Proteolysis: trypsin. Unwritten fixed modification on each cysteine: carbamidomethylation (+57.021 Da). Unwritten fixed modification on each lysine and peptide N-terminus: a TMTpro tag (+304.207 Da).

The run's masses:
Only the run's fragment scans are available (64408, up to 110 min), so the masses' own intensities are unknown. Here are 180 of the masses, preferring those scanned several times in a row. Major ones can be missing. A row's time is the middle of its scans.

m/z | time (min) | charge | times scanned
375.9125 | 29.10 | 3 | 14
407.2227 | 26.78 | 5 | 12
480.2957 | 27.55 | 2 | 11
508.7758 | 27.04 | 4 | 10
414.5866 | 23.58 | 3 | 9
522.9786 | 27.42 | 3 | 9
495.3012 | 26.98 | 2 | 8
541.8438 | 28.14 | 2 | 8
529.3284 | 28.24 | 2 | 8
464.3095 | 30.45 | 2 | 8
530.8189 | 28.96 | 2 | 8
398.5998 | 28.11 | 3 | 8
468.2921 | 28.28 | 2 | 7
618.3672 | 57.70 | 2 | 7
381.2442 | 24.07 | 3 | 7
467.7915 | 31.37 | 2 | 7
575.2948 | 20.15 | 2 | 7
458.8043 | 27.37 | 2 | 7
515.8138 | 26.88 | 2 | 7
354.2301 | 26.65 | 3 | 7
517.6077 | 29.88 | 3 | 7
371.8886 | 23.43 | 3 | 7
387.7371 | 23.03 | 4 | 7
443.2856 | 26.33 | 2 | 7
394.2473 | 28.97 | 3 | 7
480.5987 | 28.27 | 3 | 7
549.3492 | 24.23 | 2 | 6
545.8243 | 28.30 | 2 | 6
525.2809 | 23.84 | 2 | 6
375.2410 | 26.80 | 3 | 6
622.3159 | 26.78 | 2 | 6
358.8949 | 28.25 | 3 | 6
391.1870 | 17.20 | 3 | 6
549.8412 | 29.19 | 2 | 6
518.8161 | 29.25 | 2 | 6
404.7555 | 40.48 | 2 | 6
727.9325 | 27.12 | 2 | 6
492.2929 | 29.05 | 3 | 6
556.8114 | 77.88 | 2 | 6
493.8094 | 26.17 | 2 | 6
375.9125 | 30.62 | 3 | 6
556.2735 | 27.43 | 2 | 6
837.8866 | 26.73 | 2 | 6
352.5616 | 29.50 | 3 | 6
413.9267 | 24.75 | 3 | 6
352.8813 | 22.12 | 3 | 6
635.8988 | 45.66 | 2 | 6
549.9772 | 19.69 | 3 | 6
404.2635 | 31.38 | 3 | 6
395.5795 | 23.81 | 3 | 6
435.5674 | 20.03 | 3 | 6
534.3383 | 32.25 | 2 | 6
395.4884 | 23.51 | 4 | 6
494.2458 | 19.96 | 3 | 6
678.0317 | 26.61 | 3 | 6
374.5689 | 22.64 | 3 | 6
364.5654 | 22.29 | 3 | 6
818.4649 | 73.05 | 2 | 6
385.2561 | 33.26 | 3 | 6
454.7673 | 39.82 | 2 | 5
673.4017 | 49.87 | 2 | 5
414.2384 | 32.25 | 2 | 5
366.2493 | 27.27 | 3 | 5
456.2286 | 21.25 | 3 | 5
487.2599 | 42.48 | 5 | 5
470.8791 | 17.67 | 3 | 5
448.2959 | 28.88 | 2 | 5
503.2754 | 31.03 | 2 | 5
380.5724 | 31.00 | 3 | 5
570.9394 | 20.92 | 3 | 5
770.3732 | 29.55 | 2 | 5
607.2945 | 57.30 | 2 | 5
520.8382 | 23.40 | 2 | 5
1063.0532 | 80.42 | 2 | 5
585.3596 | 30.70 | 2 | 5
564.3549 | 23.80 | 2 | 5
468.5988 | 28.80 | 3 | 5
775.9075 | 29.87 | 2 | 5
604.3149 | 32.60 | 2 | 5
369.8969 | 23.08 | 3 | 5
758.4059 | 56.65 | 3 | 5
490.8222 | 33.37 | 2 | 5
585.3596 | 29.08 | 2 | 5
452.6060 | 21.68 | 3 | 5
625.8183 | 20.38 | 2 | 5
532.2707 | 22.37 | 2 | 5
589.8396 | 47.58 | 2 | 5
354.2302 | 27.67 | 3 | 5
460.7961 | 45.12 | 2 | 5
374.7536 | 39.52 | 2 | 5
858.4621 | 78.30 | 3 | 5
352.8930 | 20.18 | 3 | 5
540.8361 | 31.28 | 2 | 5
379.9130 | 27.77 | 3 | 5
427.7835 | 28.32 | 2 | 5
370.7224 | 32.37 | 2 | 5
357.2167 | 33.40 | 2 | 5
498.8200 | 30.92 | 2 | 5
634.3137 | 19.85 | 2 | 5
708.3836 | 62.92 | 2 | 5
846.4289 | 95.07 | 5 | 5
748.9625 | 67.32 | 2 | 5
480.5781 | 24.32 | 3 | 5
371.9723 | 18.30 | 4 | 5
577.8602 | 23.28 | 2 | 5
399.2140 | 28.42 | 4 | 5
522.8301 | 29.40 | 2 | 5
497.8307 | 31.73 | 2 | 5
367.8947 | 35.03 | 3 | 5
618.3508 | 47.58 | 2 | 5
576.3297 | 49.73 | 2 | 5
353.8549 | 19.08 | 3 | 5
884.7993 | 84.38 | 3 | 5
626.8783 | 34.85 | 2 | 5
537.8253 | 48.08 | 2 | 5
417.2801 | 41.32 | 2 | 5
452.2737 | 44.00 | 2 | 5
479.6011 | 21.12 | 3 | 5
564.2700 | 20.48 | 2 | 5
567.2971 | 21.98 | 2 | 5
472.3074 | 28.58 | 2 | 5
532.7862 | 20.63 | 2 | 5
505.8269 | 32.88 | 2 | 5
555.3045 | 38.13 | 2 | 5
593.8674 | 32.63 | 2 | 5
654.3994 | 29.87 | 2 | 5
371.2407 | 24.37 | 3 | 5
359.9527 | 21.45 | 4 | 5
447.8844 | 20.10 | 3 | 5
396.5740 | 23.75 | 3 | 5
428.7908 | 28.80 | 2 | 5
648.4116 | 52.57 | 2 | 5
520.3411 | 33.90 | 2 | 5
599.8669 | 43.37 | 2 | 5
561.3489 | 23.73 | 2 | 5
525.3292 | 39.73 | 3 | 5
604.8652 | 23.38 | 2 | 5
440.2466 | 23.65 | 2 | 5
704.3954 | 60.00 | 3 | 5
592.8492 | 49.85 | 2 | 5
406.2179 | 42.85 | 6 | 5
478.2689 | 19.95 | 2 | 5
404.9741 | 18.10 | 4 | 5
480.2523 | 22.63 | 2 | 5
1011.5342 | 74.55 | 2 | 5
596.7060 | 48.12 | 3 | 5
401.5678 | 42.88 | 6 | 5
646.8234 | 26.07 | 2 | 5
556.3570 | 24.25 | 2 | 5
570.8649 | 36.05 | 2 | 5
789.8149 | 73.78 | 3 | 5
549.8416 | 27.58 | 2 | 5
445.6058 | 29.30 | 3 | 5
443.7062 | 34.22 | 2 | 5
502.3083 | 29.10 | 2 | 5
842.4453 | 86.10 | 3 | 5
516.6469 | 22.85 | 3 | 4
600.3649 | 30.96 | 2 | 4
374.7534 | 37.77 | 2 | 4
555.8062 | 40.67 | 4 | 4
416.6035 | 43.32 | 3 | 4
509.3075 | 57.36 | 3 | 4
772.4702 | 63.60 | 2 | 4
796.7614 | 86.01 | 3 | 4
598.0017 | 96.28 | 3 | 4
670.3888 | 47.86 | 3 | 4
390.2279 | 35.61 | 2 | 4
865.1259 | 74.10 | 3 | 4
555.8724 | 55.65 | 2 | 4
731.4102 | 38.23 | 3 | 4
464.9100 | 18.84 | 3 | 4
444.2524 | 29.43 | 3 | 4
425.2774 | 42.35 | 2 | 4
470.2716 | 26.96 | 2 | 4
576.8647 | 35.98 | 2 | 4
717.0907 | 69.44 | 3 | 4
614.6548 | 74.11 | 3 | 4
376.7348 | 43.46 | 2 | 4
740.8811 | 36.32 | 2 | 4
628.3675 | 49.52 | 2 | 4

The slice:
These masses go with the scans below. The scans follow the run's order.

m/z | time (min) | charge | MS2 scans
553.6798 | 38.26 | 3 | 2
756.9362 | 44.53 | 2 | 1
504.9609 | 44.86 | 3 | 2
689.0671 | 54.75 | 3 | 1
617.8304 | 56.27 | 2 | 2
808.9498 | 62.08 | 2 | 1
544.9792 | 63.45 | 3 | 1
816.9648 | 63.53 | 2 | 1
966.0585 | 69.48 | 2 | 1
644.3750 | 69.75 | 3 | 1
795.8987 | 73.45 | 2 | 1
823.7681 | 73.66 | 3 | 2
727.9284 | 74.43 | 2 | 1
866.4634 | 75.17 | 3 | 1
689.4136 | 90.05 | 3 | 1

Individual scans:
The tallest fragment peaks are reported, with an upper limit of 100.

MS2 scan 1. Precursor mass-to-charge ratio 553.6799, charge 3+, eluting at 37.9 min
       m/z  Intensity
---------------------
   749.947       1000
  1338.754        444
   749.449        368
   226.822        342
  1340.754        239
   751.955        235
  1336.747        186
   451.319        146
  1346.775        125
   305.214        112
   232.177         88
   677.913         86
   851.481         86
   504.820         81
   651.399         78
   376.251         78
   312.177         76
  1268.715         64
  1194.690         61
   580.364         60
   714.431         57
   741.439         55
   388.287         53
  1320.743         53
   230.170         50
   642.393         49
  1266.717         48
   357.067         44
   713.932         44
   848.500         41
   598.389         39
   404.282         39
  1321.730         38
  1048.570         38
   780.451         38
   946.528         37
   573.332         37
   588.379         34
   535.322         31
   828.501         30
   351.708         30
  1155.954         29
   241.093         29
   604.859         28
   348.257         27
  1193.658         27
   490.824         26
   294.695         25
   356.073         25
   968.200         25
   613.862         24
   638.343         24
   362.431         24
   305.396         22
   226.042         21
Assignment: AKAEAEK
P(correct): 0.90
Other candidates: n/a
What each peak is: 305.214 (intact tag); 348.257 (a1); 376.251 (b1); 451.319 (y1); 504.820 (b4 2+); 580.364 (y2); 604.859 (b6 2+); 642.393 (y6 2+); 651.399 (y3); 851.481 (y5)

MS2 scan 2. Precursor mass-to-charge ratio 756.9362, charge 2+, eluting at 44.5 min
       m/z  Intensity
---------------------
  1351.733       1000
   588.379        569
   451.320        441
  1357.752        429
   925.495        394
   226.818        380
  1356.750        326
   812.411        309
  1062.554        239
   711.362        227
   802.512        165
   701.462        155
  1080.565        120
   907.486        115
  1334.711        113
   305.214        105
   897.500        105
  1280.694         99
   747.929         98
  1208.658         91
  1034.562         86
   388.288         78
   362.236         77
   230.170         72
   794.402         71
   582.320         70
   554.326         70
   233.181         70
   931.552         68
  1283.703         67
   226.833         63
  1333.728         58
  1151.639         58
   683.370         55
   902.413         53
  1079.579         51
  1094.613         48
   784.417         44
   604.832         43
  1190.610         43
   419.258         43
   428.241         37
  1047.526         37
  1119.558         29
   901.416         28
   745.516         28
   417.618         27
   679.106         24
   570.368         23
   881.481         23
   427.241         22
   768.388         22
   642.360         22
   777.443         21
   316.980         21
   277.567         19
Assignment: GGYETLHK
P(correct): 0.99
Other candidates: n/a
What each peak is: 305.214 (intact tag); 362.236 (b1); 419.258 (b2); 451.320 (y1); 554.326 (a3); 570.368 (y2-H2O); 582.320 (b3); 588.379 (y2); 683.370 (a4); 701.462 (y3); 711.362 (b4); 747.929 (precursor-H2O 2+); 784.417 (a5); 794.402 (b5-H2O); 802.512 (y4); 812.411 (b5); 897.500 (a6); 907.486 (b6-H2O); 925.495 (b6); 931.552 (y5); 1034.562 (a7); 1062.554 (b7); 1094.613 (y6); 1151.639 (y7)

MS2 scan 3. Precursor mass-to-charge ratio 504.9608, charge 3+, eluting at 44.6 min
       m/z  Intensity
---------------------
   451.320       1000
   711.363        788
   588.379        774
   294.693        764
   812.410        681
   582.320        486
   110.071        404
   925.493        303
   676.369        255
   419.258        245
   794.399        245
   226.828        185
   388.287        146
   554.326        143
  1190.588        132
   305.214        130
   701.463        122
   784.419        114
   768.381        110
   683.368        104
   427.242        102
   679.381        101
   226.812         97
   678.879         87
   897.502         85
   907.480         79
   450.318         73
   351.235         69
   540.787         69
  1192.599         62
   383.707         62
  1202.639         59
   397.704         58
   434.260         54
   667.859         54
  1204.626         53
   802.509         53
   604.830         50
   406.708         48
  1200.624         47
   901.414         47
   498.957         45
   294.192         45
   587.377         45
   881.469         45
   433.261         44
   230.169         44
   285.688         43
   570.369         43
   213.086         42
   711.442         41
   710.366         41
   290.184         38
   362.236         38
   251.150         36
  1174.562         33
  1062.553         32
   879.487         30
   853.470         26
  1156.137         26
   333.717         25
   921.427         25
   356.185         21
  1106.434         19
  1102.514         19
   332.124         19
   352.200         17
The same neutral mass as scan 2, in a different charge state and at about the same time. The peaks in common include scan 2's b4, b5, b6, b7, y1, y2, y3 and y4.
Assignment: GGYETLHK
P(correct): 0.99
Other candidates: n/a
What each peak is: 110.071 (immonium H); 251.150 (internal LH); 294.693 (y2 2+); 305.214 (intact tag); 351.235 (y3 2+); 352.200 (internal TLH); 362.236 (b1); 419.258 (b2); 451.320 (y1); 498.957 (precursor-H2O 3+); 554.326 (a3); 570.369 (y2-H2O); 582.320 (b3); 588.379 (y2); 683.368 (a4); 701.463 (y3); 711.363 (b4); 784.419 (a5); 794.399 (b5-H2O); 802.509 (y4); 812.410 (b5); 897.502 (a6); 907.480 (b6-H2O); 925.493 (b6); 1062.553 (b7)

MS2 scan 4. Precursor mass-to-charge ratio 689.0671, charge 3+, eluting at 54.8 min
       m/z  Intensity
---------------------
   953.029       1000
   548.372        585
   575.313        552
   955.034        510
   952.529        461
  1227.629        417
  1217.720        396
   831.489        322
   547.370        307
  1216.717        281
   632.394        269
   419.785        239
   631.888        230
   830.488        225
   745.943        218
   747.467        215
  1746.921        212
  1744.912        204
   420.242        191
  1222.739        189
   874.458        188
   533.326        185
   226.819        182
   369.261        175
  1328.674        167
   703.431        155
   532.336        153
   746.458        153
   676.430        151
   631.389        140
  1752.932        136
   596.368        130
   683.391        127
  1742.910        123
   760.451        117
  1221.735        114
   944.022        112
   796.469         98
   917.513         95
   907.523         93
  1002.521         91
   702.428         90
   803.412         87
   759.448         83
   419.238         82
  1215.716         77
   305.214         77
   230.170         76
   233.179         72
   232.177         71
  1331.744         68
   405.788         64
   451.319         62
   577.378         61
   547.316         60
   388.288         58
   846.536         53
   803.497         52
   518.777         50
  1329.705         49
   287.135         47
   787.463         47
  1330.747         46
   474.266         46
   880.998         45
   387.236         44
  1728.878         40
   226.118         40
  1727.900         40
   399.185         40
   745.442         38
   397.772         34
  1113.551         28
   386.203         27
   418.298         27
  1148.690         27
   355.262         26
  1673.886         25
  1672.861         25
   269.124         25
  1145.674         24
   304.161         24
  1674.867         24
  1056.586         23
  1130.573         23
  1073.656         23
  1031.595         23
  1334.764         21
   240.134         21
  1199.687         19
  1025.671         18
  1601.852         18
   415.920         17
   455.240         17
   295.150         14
Assignment: KTPQQALDTAVER
P(correct): 0.99
Other candidates: n/a
What each peak is: 287.135 (y2-NH3); 304.161 (y2); 305.214 (intact tag); 369.261 (b1 2+); 386.203 (y3-NH3); 419.785 (b2 2+); 474.266 (y4); 532.336 (b4 2+); 575.313 (y5); 596.368 (b5 2+); 631.888 (b6 2+); 683.391 (precursor-NH3 3+); 745.943 (b8 2+); 787.463 (b9-H2O 2+); 796.469 (b9 2+); 803.412 (y7); 874.458 (y8); 1002.521 (y9); 1113.551 (y10-NH3); 1130.573 (y10); 1227.629 (y11); 1328.674 (y12)
Probably mixed in: DLVAGAPK (2+), giving 451.319 (y1); 533.326 (b2); 548.372 (y2); 632.394 (b3); 676.430 (y4); 703.431 (b4); 747.467 (y5); 760.451 (b5); 831.489 (b6); 846.536 (y6)

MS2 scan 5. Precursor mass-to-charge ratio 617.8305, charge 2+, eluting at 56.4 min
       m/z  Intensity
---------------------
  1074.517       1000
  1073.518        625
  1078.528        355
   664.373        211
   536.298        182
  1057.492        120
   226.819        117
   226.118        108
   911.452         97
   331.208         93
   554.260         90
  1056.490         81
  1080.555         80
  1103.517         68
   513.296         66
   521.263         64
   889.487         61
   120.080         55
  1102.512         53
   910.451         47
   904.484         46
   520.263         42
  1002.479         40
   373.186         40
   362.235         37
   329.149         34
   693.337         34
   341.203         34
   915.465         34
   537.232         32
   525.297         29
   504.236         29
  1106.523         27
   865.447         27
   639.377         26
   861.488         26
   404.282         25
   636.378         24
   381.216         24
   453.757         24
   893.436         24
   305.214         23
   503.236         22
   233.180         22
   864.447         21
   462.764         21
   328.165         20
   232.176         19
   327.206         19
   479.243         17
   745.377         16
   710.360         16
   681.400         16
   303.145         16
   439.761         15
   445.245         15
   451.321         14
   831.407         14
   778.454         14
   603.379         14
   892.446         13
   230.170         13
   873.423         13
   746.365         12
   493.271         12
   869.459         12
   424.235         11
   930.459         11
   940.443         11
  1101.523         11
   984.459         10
Assignment: GYRPQFY
P(correct): 0.95
Other candidates: n/a
What each peak is: 120.080 (immonium F); 305.214 (intact tag); 329.149 (y2); 362.235 (b1); 381.216 (b4-NH3 2+); 445.245 (b5-NH3 2+); 453.757 (b5 2+); 525.297 (b2); 537.232 (y4-NH3); 554.260 (y4); 664.373 (b3-NH3); 681.400 (b3); 693.337 (y5-NH3); 710.360 (y5); 778.454 (b4); 873.423 (y6); 889.487 (b5-NH3)

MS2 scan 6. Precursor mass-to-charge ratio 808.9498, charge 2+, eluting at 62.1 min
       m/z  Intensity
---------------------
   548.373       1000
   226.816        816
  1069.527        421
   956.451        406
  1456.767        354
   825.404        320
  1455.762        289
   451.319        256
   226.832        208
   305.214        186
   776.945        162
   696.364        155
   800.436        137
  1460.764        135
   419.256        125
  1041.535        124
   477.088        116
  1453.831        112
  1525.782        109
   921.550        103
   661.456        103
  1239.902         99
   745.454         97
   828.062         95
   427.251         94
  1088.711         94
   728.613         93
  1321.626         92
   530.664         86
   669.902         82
Assignment: NYNEMLPK
P(correct): 0.99
Other candidates: n/a
What each peak is: 305.214 (intact tag); 419.256 (b1); 451.319 (y1); 548.373 (y2); 661.456 (y3); 696.364 (b3); 800.436 (precursor-NH3 2+); 825.404 (b4); 956.451 (b5); 1041.535 (a6); 1069.527 (b6)

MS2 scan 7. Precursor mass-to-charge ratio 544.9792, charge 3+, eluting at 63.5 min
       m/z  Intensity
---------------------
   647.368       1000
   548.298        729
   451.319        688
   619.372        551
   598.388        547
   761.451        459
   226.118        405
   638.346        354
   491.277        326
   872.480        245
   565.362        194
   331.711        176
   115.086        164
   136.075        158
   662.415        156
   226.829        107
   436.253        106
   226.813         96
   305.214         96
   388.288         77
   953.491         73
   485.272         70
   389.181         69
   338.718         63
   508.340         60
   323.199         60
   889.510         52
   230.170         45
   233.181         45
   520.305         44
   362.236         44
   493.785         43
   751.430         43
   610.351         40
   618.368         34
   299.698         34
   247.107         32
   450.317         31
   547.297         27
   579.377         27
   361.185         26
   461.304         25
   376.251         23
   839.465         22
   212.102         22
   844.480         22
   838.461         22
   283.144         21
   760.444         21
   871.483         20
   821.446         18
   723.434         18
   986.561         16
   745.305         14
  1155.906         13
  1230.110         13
Assignment: GEGVPQYFK
P(correct): 0.99
Other candidates: n/a
What each peak is: 136.075 (immonium Y); 226.118 (internal PQ); 299.698 (y2 2+); 305.214 (intact tag); 362.236 (b1); 389.181 (internal PQY); 451.319 (y1); 485.272 (y5-NH3 2+); 491.277 (b2); 493.785 (y5 2+); 520.305 (a3); 548.298 (b3); 598.388 (y2); 619.372 (a4); 647.368 (b4); 761.451 (y3); 844.480 (a6); 872.480 (b6); 889.510 (y4); 986.561 (y5)

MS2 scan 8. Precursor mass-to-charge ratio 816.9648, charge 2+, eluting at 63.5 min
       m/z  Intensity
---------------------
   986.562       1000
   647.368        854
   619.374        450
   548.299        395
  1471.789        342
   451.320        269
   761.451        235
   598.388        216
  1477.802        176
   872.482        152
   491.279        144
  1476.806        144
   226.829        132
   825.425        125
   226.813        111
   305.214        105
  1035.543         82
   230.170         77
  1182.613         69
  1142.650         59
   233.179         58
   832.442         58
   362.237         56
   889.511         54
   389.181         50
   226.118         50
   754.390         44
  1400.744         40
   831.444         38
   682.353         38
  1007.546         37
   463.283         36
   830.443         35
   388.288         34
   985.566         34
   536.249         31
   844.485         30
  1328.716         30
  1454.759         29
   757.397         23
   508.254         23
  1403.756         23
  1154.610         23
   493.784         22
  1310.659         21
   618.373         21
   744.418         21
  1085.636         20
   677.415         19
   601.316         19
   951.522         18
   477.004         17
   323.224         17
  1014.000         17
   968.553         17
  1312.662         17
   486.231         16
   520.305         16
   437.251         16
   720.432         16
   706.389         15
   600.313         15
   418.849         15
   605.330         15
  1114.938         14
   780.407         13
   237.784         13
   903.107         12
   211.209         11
Same neutral mass as scan 7, at another charge and at about the same time. Recurring here: that scan's b4, b6, y1, y2, y3, y4, y5 and y5 2+.
Assignment: GEGVPQYFK
P(correct): 0.99
Other candidates: n/a
What each peak is: 226.118 (internal PQ); 305.214 (intact tag); 362.237 (b1); 389.181 (internal PQY); 451.320 (y1); 463.283 (a2); 491.279 (b2); 493.784 (y5 2+); 520.305 (a3); 536.249 (internal PQYF); 548.299 (b3); 598.388 (y2); 619.374 (a4); 647.368 (b4); 744.418 (b5); 761.451 (y3); 844.485 (a6); 872.482 (b6); 889.511 (y4); 986.562 (y5); 1007.546 (a7); 1035.543 (b7); 1085.636 (y6); 1142.650 (y7); 1154.610 (a8); 1182.613 (b8)

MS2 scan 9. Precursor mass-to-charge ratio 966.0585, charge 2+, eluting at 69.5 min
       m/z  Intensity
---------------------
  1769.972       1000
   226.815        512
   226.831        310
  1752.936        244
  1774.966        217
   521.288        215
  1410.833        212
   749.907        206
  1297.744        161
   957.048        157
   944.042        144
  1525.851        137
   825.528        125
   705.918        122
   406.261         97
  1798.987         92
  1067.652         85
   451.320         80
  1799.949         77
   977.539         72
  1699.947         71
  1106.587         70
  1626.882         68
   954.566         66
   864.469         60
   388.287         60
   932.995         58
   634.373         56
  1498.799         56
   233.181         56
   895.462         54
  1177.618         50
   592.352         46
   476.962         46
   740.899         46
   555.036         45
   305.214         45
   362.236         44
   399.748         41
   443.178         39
Assignment: TDITELEAFRK
P(correct): 0.99
Other candidates: n/a
What each peak is: 305.214 (intact tag); 406.261 (b1); 451.320 (y1); 521.288 (b2); 634.373 (b3); 705.918 (y9 2+); 740.899 (b10 2+); 825.528 (y4); 864.469 (b5); 954.566 (y5); 957.048 (precursor-H2O 2+); 977.539 (b6); 1067.652 (y6); 1106.587 (b7); 1177.618 (b8); 1297.744 (y8); 1410.833 (y9); 1525.851 (y10)

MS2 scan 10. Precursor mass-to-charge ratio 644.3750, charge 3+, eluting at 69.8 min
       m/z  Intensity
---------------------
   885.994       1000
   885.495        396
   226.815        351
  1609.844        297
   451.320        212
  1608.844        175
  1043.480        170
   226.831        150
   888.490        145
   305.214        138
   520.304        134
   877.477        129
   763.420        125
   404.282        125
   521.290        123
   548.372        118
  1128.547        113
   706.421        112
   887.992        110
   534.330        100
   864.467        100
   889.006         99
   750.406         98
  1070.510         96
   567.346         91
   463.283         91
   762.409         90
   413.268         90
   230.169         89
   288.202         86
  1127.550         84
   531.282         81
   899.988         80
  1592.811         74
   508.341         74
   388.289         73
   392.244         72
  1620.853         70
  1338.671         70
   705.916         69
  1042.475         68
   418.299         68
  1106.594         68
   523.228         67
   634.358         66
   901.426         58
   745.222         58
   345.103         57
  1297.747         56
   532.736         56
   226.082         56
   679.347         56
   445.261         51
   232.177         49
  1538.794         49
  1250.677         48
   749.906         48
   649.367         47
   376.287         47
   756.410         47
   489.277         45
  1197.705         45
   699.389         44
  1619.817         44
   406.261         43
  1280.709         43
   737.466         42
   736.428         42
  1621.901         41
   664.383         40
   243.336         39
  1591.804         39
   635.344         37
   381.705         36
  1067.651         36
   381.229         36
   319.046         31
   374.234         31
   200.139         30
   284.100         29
Same neutral mass as scan 9, at another charge and at about the same time. Recurring here: scan 9's b1, b2, b5, b7, y1, y6, y8 and y9 2+.
Assignment: TDITELEAFRK
P(correct): 0.90
Other candidates: n/a
What each peak is: 305.214 (intact tag); 406.261 (b1); 413.268 (y4 2+); 451.320 (y1); 521.290 (b2); 534.330 (y6 2+); 649.367 (y8 2+); 705.916 (y9 2+); 706.421 (y9 2+ isotope); 737.466 (y3-NH3); 763.420 (y10 2+); 864.467 (b5); 1067.651 (y6); 1106.594 (b7); 1280.709 (y8-NH3); 1297.747 (y8)

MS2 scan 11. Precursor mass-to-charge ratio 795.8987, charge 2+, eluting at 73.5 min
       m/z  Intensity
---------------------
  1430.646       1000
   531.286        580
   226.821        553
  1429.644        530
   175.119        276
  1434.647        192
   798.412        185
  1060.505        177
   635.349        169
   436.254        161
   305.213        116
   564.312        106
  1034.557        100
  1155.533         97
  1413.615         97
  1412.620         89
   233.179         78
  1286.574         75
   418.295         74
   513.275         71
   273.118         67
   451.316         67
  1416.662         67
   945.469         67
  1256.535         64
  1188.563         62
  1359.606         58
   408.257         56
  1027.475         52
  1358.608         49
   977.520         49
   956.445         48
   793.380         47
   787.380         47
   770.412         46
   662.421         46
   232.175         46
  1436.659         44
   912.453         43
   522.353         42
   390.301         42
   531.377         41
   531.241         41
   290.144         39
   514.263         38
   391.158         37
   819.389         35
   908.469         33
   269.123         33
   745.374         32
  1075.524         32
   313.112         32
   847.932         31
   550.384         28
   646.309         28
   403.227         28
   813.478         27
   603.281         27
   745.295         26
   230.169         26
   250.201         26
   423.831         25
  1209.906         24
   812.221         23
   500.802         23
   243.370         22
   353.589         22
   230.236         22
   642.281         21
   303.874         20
Assignment: MQAYFDQLDR
P(correct): 0.99
Other candidates: n/a
What each peak is: 175.119 (y1); 273.118 (y2-NH3); 290.144 (y2); 305.213 (intact tag); 391.158 (internal FDQ); 403.227 (y3); 408.257 (a1); 436.254 (b1); 513.275 (y4-H2O); 514.263 (y4-NH3); 531.286 (y4); 564.312 (b2); 635.349 (b3); 646.309 (y5); 770.412 (a4); 787.380 (precursor-NH3 2+); 793.380 (y6); 798.412 (b4); 945.469 (b5); 956.445 (y7); 1027.475 (y8); 1060.505 (b6); 1155.533 (y9); 1188.563 (b7); 1416.662 (b9)

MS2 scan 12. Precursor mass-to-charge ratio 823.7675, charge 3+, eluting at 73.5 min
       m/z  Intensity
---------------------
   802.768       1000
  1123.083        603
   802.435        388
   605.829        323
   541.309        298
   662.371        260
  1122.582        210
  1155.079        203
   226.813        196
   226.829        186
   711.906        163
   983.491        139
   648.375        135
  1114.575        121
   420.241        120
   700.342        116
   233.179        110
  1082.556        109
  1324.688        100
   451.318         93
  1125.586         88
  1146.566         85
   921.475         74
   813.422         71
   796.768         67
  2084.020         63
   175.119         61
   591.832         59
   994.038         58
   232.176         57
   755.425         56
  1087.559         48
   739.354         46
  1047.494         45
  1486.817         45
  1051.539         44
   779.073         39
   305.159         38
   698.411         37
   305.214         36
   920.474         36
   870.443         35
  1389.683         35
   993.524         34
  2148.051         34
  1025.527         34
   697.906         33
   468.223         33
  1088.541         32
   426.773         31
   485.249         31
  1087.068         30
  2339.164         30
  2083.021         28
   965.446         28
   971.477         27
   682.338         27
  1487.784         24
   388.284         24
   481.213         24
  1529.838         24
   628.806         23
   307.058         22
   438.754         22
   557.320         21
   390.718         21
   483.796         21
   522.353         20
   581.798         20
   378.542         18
Assignment: DKNDEIVSM[Oxidation]LGASYFR
P(correct): 0.99
Other candidates: n/a
What each peak is: 175.119 (y1); 305.159 (y2-NH3); 305.214 (intact tag); 420.241 (b1); 426.773 (b2 2+); 468.223 (y3-NH3); 483.796 (b3 2+); 485.249 (y3); 541.309 (b4 2+); 605.829 (b5 2+); 662.371 (b6 2+); 700.342 (y6); 711.906 (b7 2+); 755.425 (b8 2+); 802.435 (precursor-CH4SO 3+); 802.768 (precursor-CH4SO 3+ isotope); 813.422 (y7); 983.491 (y9-CH4SO); 1025.527 (y15 2+); 1047.494 (y9); 1082.556 (y10-CH4SO); 1146.566 (y10); 1324.688 (y12-CH4SO)

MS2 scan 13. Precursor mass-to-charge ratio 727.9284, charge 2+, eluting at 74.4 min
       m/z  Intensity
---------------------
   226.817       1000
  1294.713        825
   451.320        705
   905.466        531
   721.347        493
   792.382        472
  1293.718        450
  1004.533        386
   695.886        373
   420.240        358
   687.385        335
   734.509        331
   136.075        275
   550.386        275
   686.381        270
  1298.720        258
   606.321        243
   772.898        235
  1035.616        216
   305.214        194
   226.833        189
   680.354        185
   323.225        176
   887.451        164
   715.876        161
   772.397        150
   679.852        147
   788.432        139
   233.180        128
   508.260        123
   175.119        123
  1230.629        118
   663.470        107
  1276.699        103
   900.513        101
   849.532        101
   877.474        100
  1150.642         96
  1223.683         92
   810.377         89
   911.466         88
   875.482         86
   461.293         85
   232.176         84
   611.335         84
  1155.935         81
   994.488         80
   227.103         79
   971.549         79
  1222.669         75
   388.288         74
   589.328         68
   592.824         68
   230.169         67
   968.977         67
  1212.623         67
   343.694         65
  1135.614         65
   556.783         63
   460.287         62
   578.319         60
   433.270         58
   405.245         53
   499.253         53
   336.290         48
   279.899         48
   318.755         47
Assignment: DWDALVK
P(correct): 0.99
Other candidates: n/a
What each peak is: 305.214 (intact tag); 420.240 (b1); 451.320 (y1); 550.386 (y2); 578.319 (a2); 606.321 (b2); 663.470 (y3); 721.347 (b3); 734.509 (y4); 792.382 (b4); 849.532 (y5); 877.474 (a5); 887.451 (b5-H2O); 905.466 (b5); 1004.533 (b6); 1035.616 (y6)
Probably mixed in: NHDTGVSPVFAGGVEYAITPEIATR (4+), giving 175.119 (y1); 460.287 (y4); 589.328 (y5); 686.381 (y6); 900.513 (y8); 971.549 (y9)

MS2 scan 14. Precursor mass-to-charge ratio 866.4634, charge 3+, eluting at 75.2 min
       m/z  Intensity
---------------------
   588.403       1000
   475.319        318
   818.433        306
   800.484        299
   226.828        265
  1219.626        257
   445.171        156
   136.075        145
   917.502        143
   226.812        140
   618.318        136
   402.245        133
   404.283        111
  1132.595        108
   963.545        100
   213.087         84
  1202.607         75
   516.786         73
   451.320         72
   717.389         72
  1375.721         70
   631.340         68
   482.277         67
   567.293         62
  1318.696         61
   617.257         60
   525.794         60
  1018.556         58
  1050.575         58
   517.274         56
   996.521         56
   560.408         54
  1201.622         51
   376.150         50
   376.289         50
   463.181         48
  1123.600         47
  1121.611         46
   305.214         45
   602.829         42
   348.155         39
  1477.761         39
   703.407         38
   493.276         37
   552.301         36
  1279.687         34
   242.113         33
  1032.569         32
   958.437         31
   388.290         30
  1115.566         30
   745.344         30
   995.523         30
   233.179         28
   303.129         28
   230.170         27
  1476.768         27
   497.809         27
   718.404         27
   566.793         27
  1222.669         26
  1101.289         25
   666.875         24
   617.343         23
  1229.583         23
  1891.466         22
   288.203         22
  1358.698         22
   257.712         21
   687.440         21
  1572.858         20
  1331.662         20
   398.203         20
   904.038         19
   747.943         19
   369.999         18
Assignment: VAIPDYSATGVSNTVTVTDNLR
P(correct): 0.99
Other candidates: n/a
What each peak is: 136.075 (immonium Y); 213.087 (internal PD); 288.203 (y2); 303.129 (internal SNT); 305.214 (intact tag); 376.150 (internal PDY); 376.289 (a1); 402.245 (y3); 404.283 (b1); 463.181 (internal PDYS); 475.319 (b2); 517.274 (y4); 560.408 (a3); 566.793 (y10 2+); 588.403 (b3); 618.318 (y5); 717.389 (y6); 800.484 (b5); 818.433 (y7); 917.502 (y8); 963.545 (b6); 1018.556 (y9); 1032.569 (b7-H2O); 1050.575 (b7); 1115.566 (y10-NH3); 1121.611 (b8); 1132.595 (y10); 1201.622 (y11-H2O); 1202.607 (y11-NH3); 1219.626 (y11); 1222.669 (b9); 1279.687 (b10); 1318.696 (y12); 1358.698 (y13-NH3); 1375.721 (y13); 1476.768 (y14); 1477.761 (y14 isotope)

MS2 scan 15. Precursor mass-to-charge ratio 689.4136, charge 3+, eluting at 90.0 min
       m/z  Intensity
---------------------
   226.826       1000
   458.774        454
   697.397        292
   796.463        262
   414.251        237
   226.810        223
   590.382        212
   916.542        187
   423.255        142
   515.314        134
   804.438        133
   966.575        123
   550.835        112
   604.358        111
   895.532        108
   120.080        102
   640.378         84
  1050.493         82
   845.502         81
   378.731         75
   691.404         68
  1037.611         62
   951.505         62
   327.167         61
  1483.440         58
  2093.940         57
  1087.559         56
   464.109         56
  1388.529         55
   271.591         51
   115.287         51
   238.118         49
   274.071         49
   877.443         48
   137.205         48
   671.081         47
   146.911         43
Assignment: ALTPSAALAAVVGASPLPR
P(correct): 0.99
Other candidates: n/a
What each peak is: 327.167 (internal PSAA); 590.382 (b3); 640.378 (y6); 697.397 (y7); 796.463 (y8); 845.502 (b6); 895.532 (y9); 916.542 (b7); 966.575 (y10); 1037.611 (y11)

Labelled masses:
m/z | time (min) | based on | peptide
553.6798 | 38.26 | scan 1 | AKAEAEK
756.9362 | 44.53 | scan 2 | GGYETLHK
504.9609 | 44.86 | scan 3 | GGYETLHK
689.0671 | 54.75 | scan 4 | KTPQQALDTAVER
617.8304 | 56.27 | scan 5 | GYRPQFY
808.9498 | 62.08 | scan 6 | NYNEMLPK
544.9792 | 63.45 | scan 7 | GEGVPQYFK
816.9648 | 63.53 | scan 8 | GEGVPQYFK
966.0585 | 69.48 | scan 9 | TDITELEAFRK
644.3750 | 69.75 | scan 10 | TDITELEAFRK
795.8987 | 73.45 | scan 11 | MQAYFDQLDR
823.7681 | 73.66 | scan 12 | DKNDEIVSM[Oxidation]LGASYFR
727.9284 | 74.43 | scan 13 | DWDALVK
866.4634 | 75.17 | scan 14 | VAIPDYSATGVSNTVTVTDNLR
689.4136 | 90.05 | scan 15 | ALTPSAALAAVVGASPLPR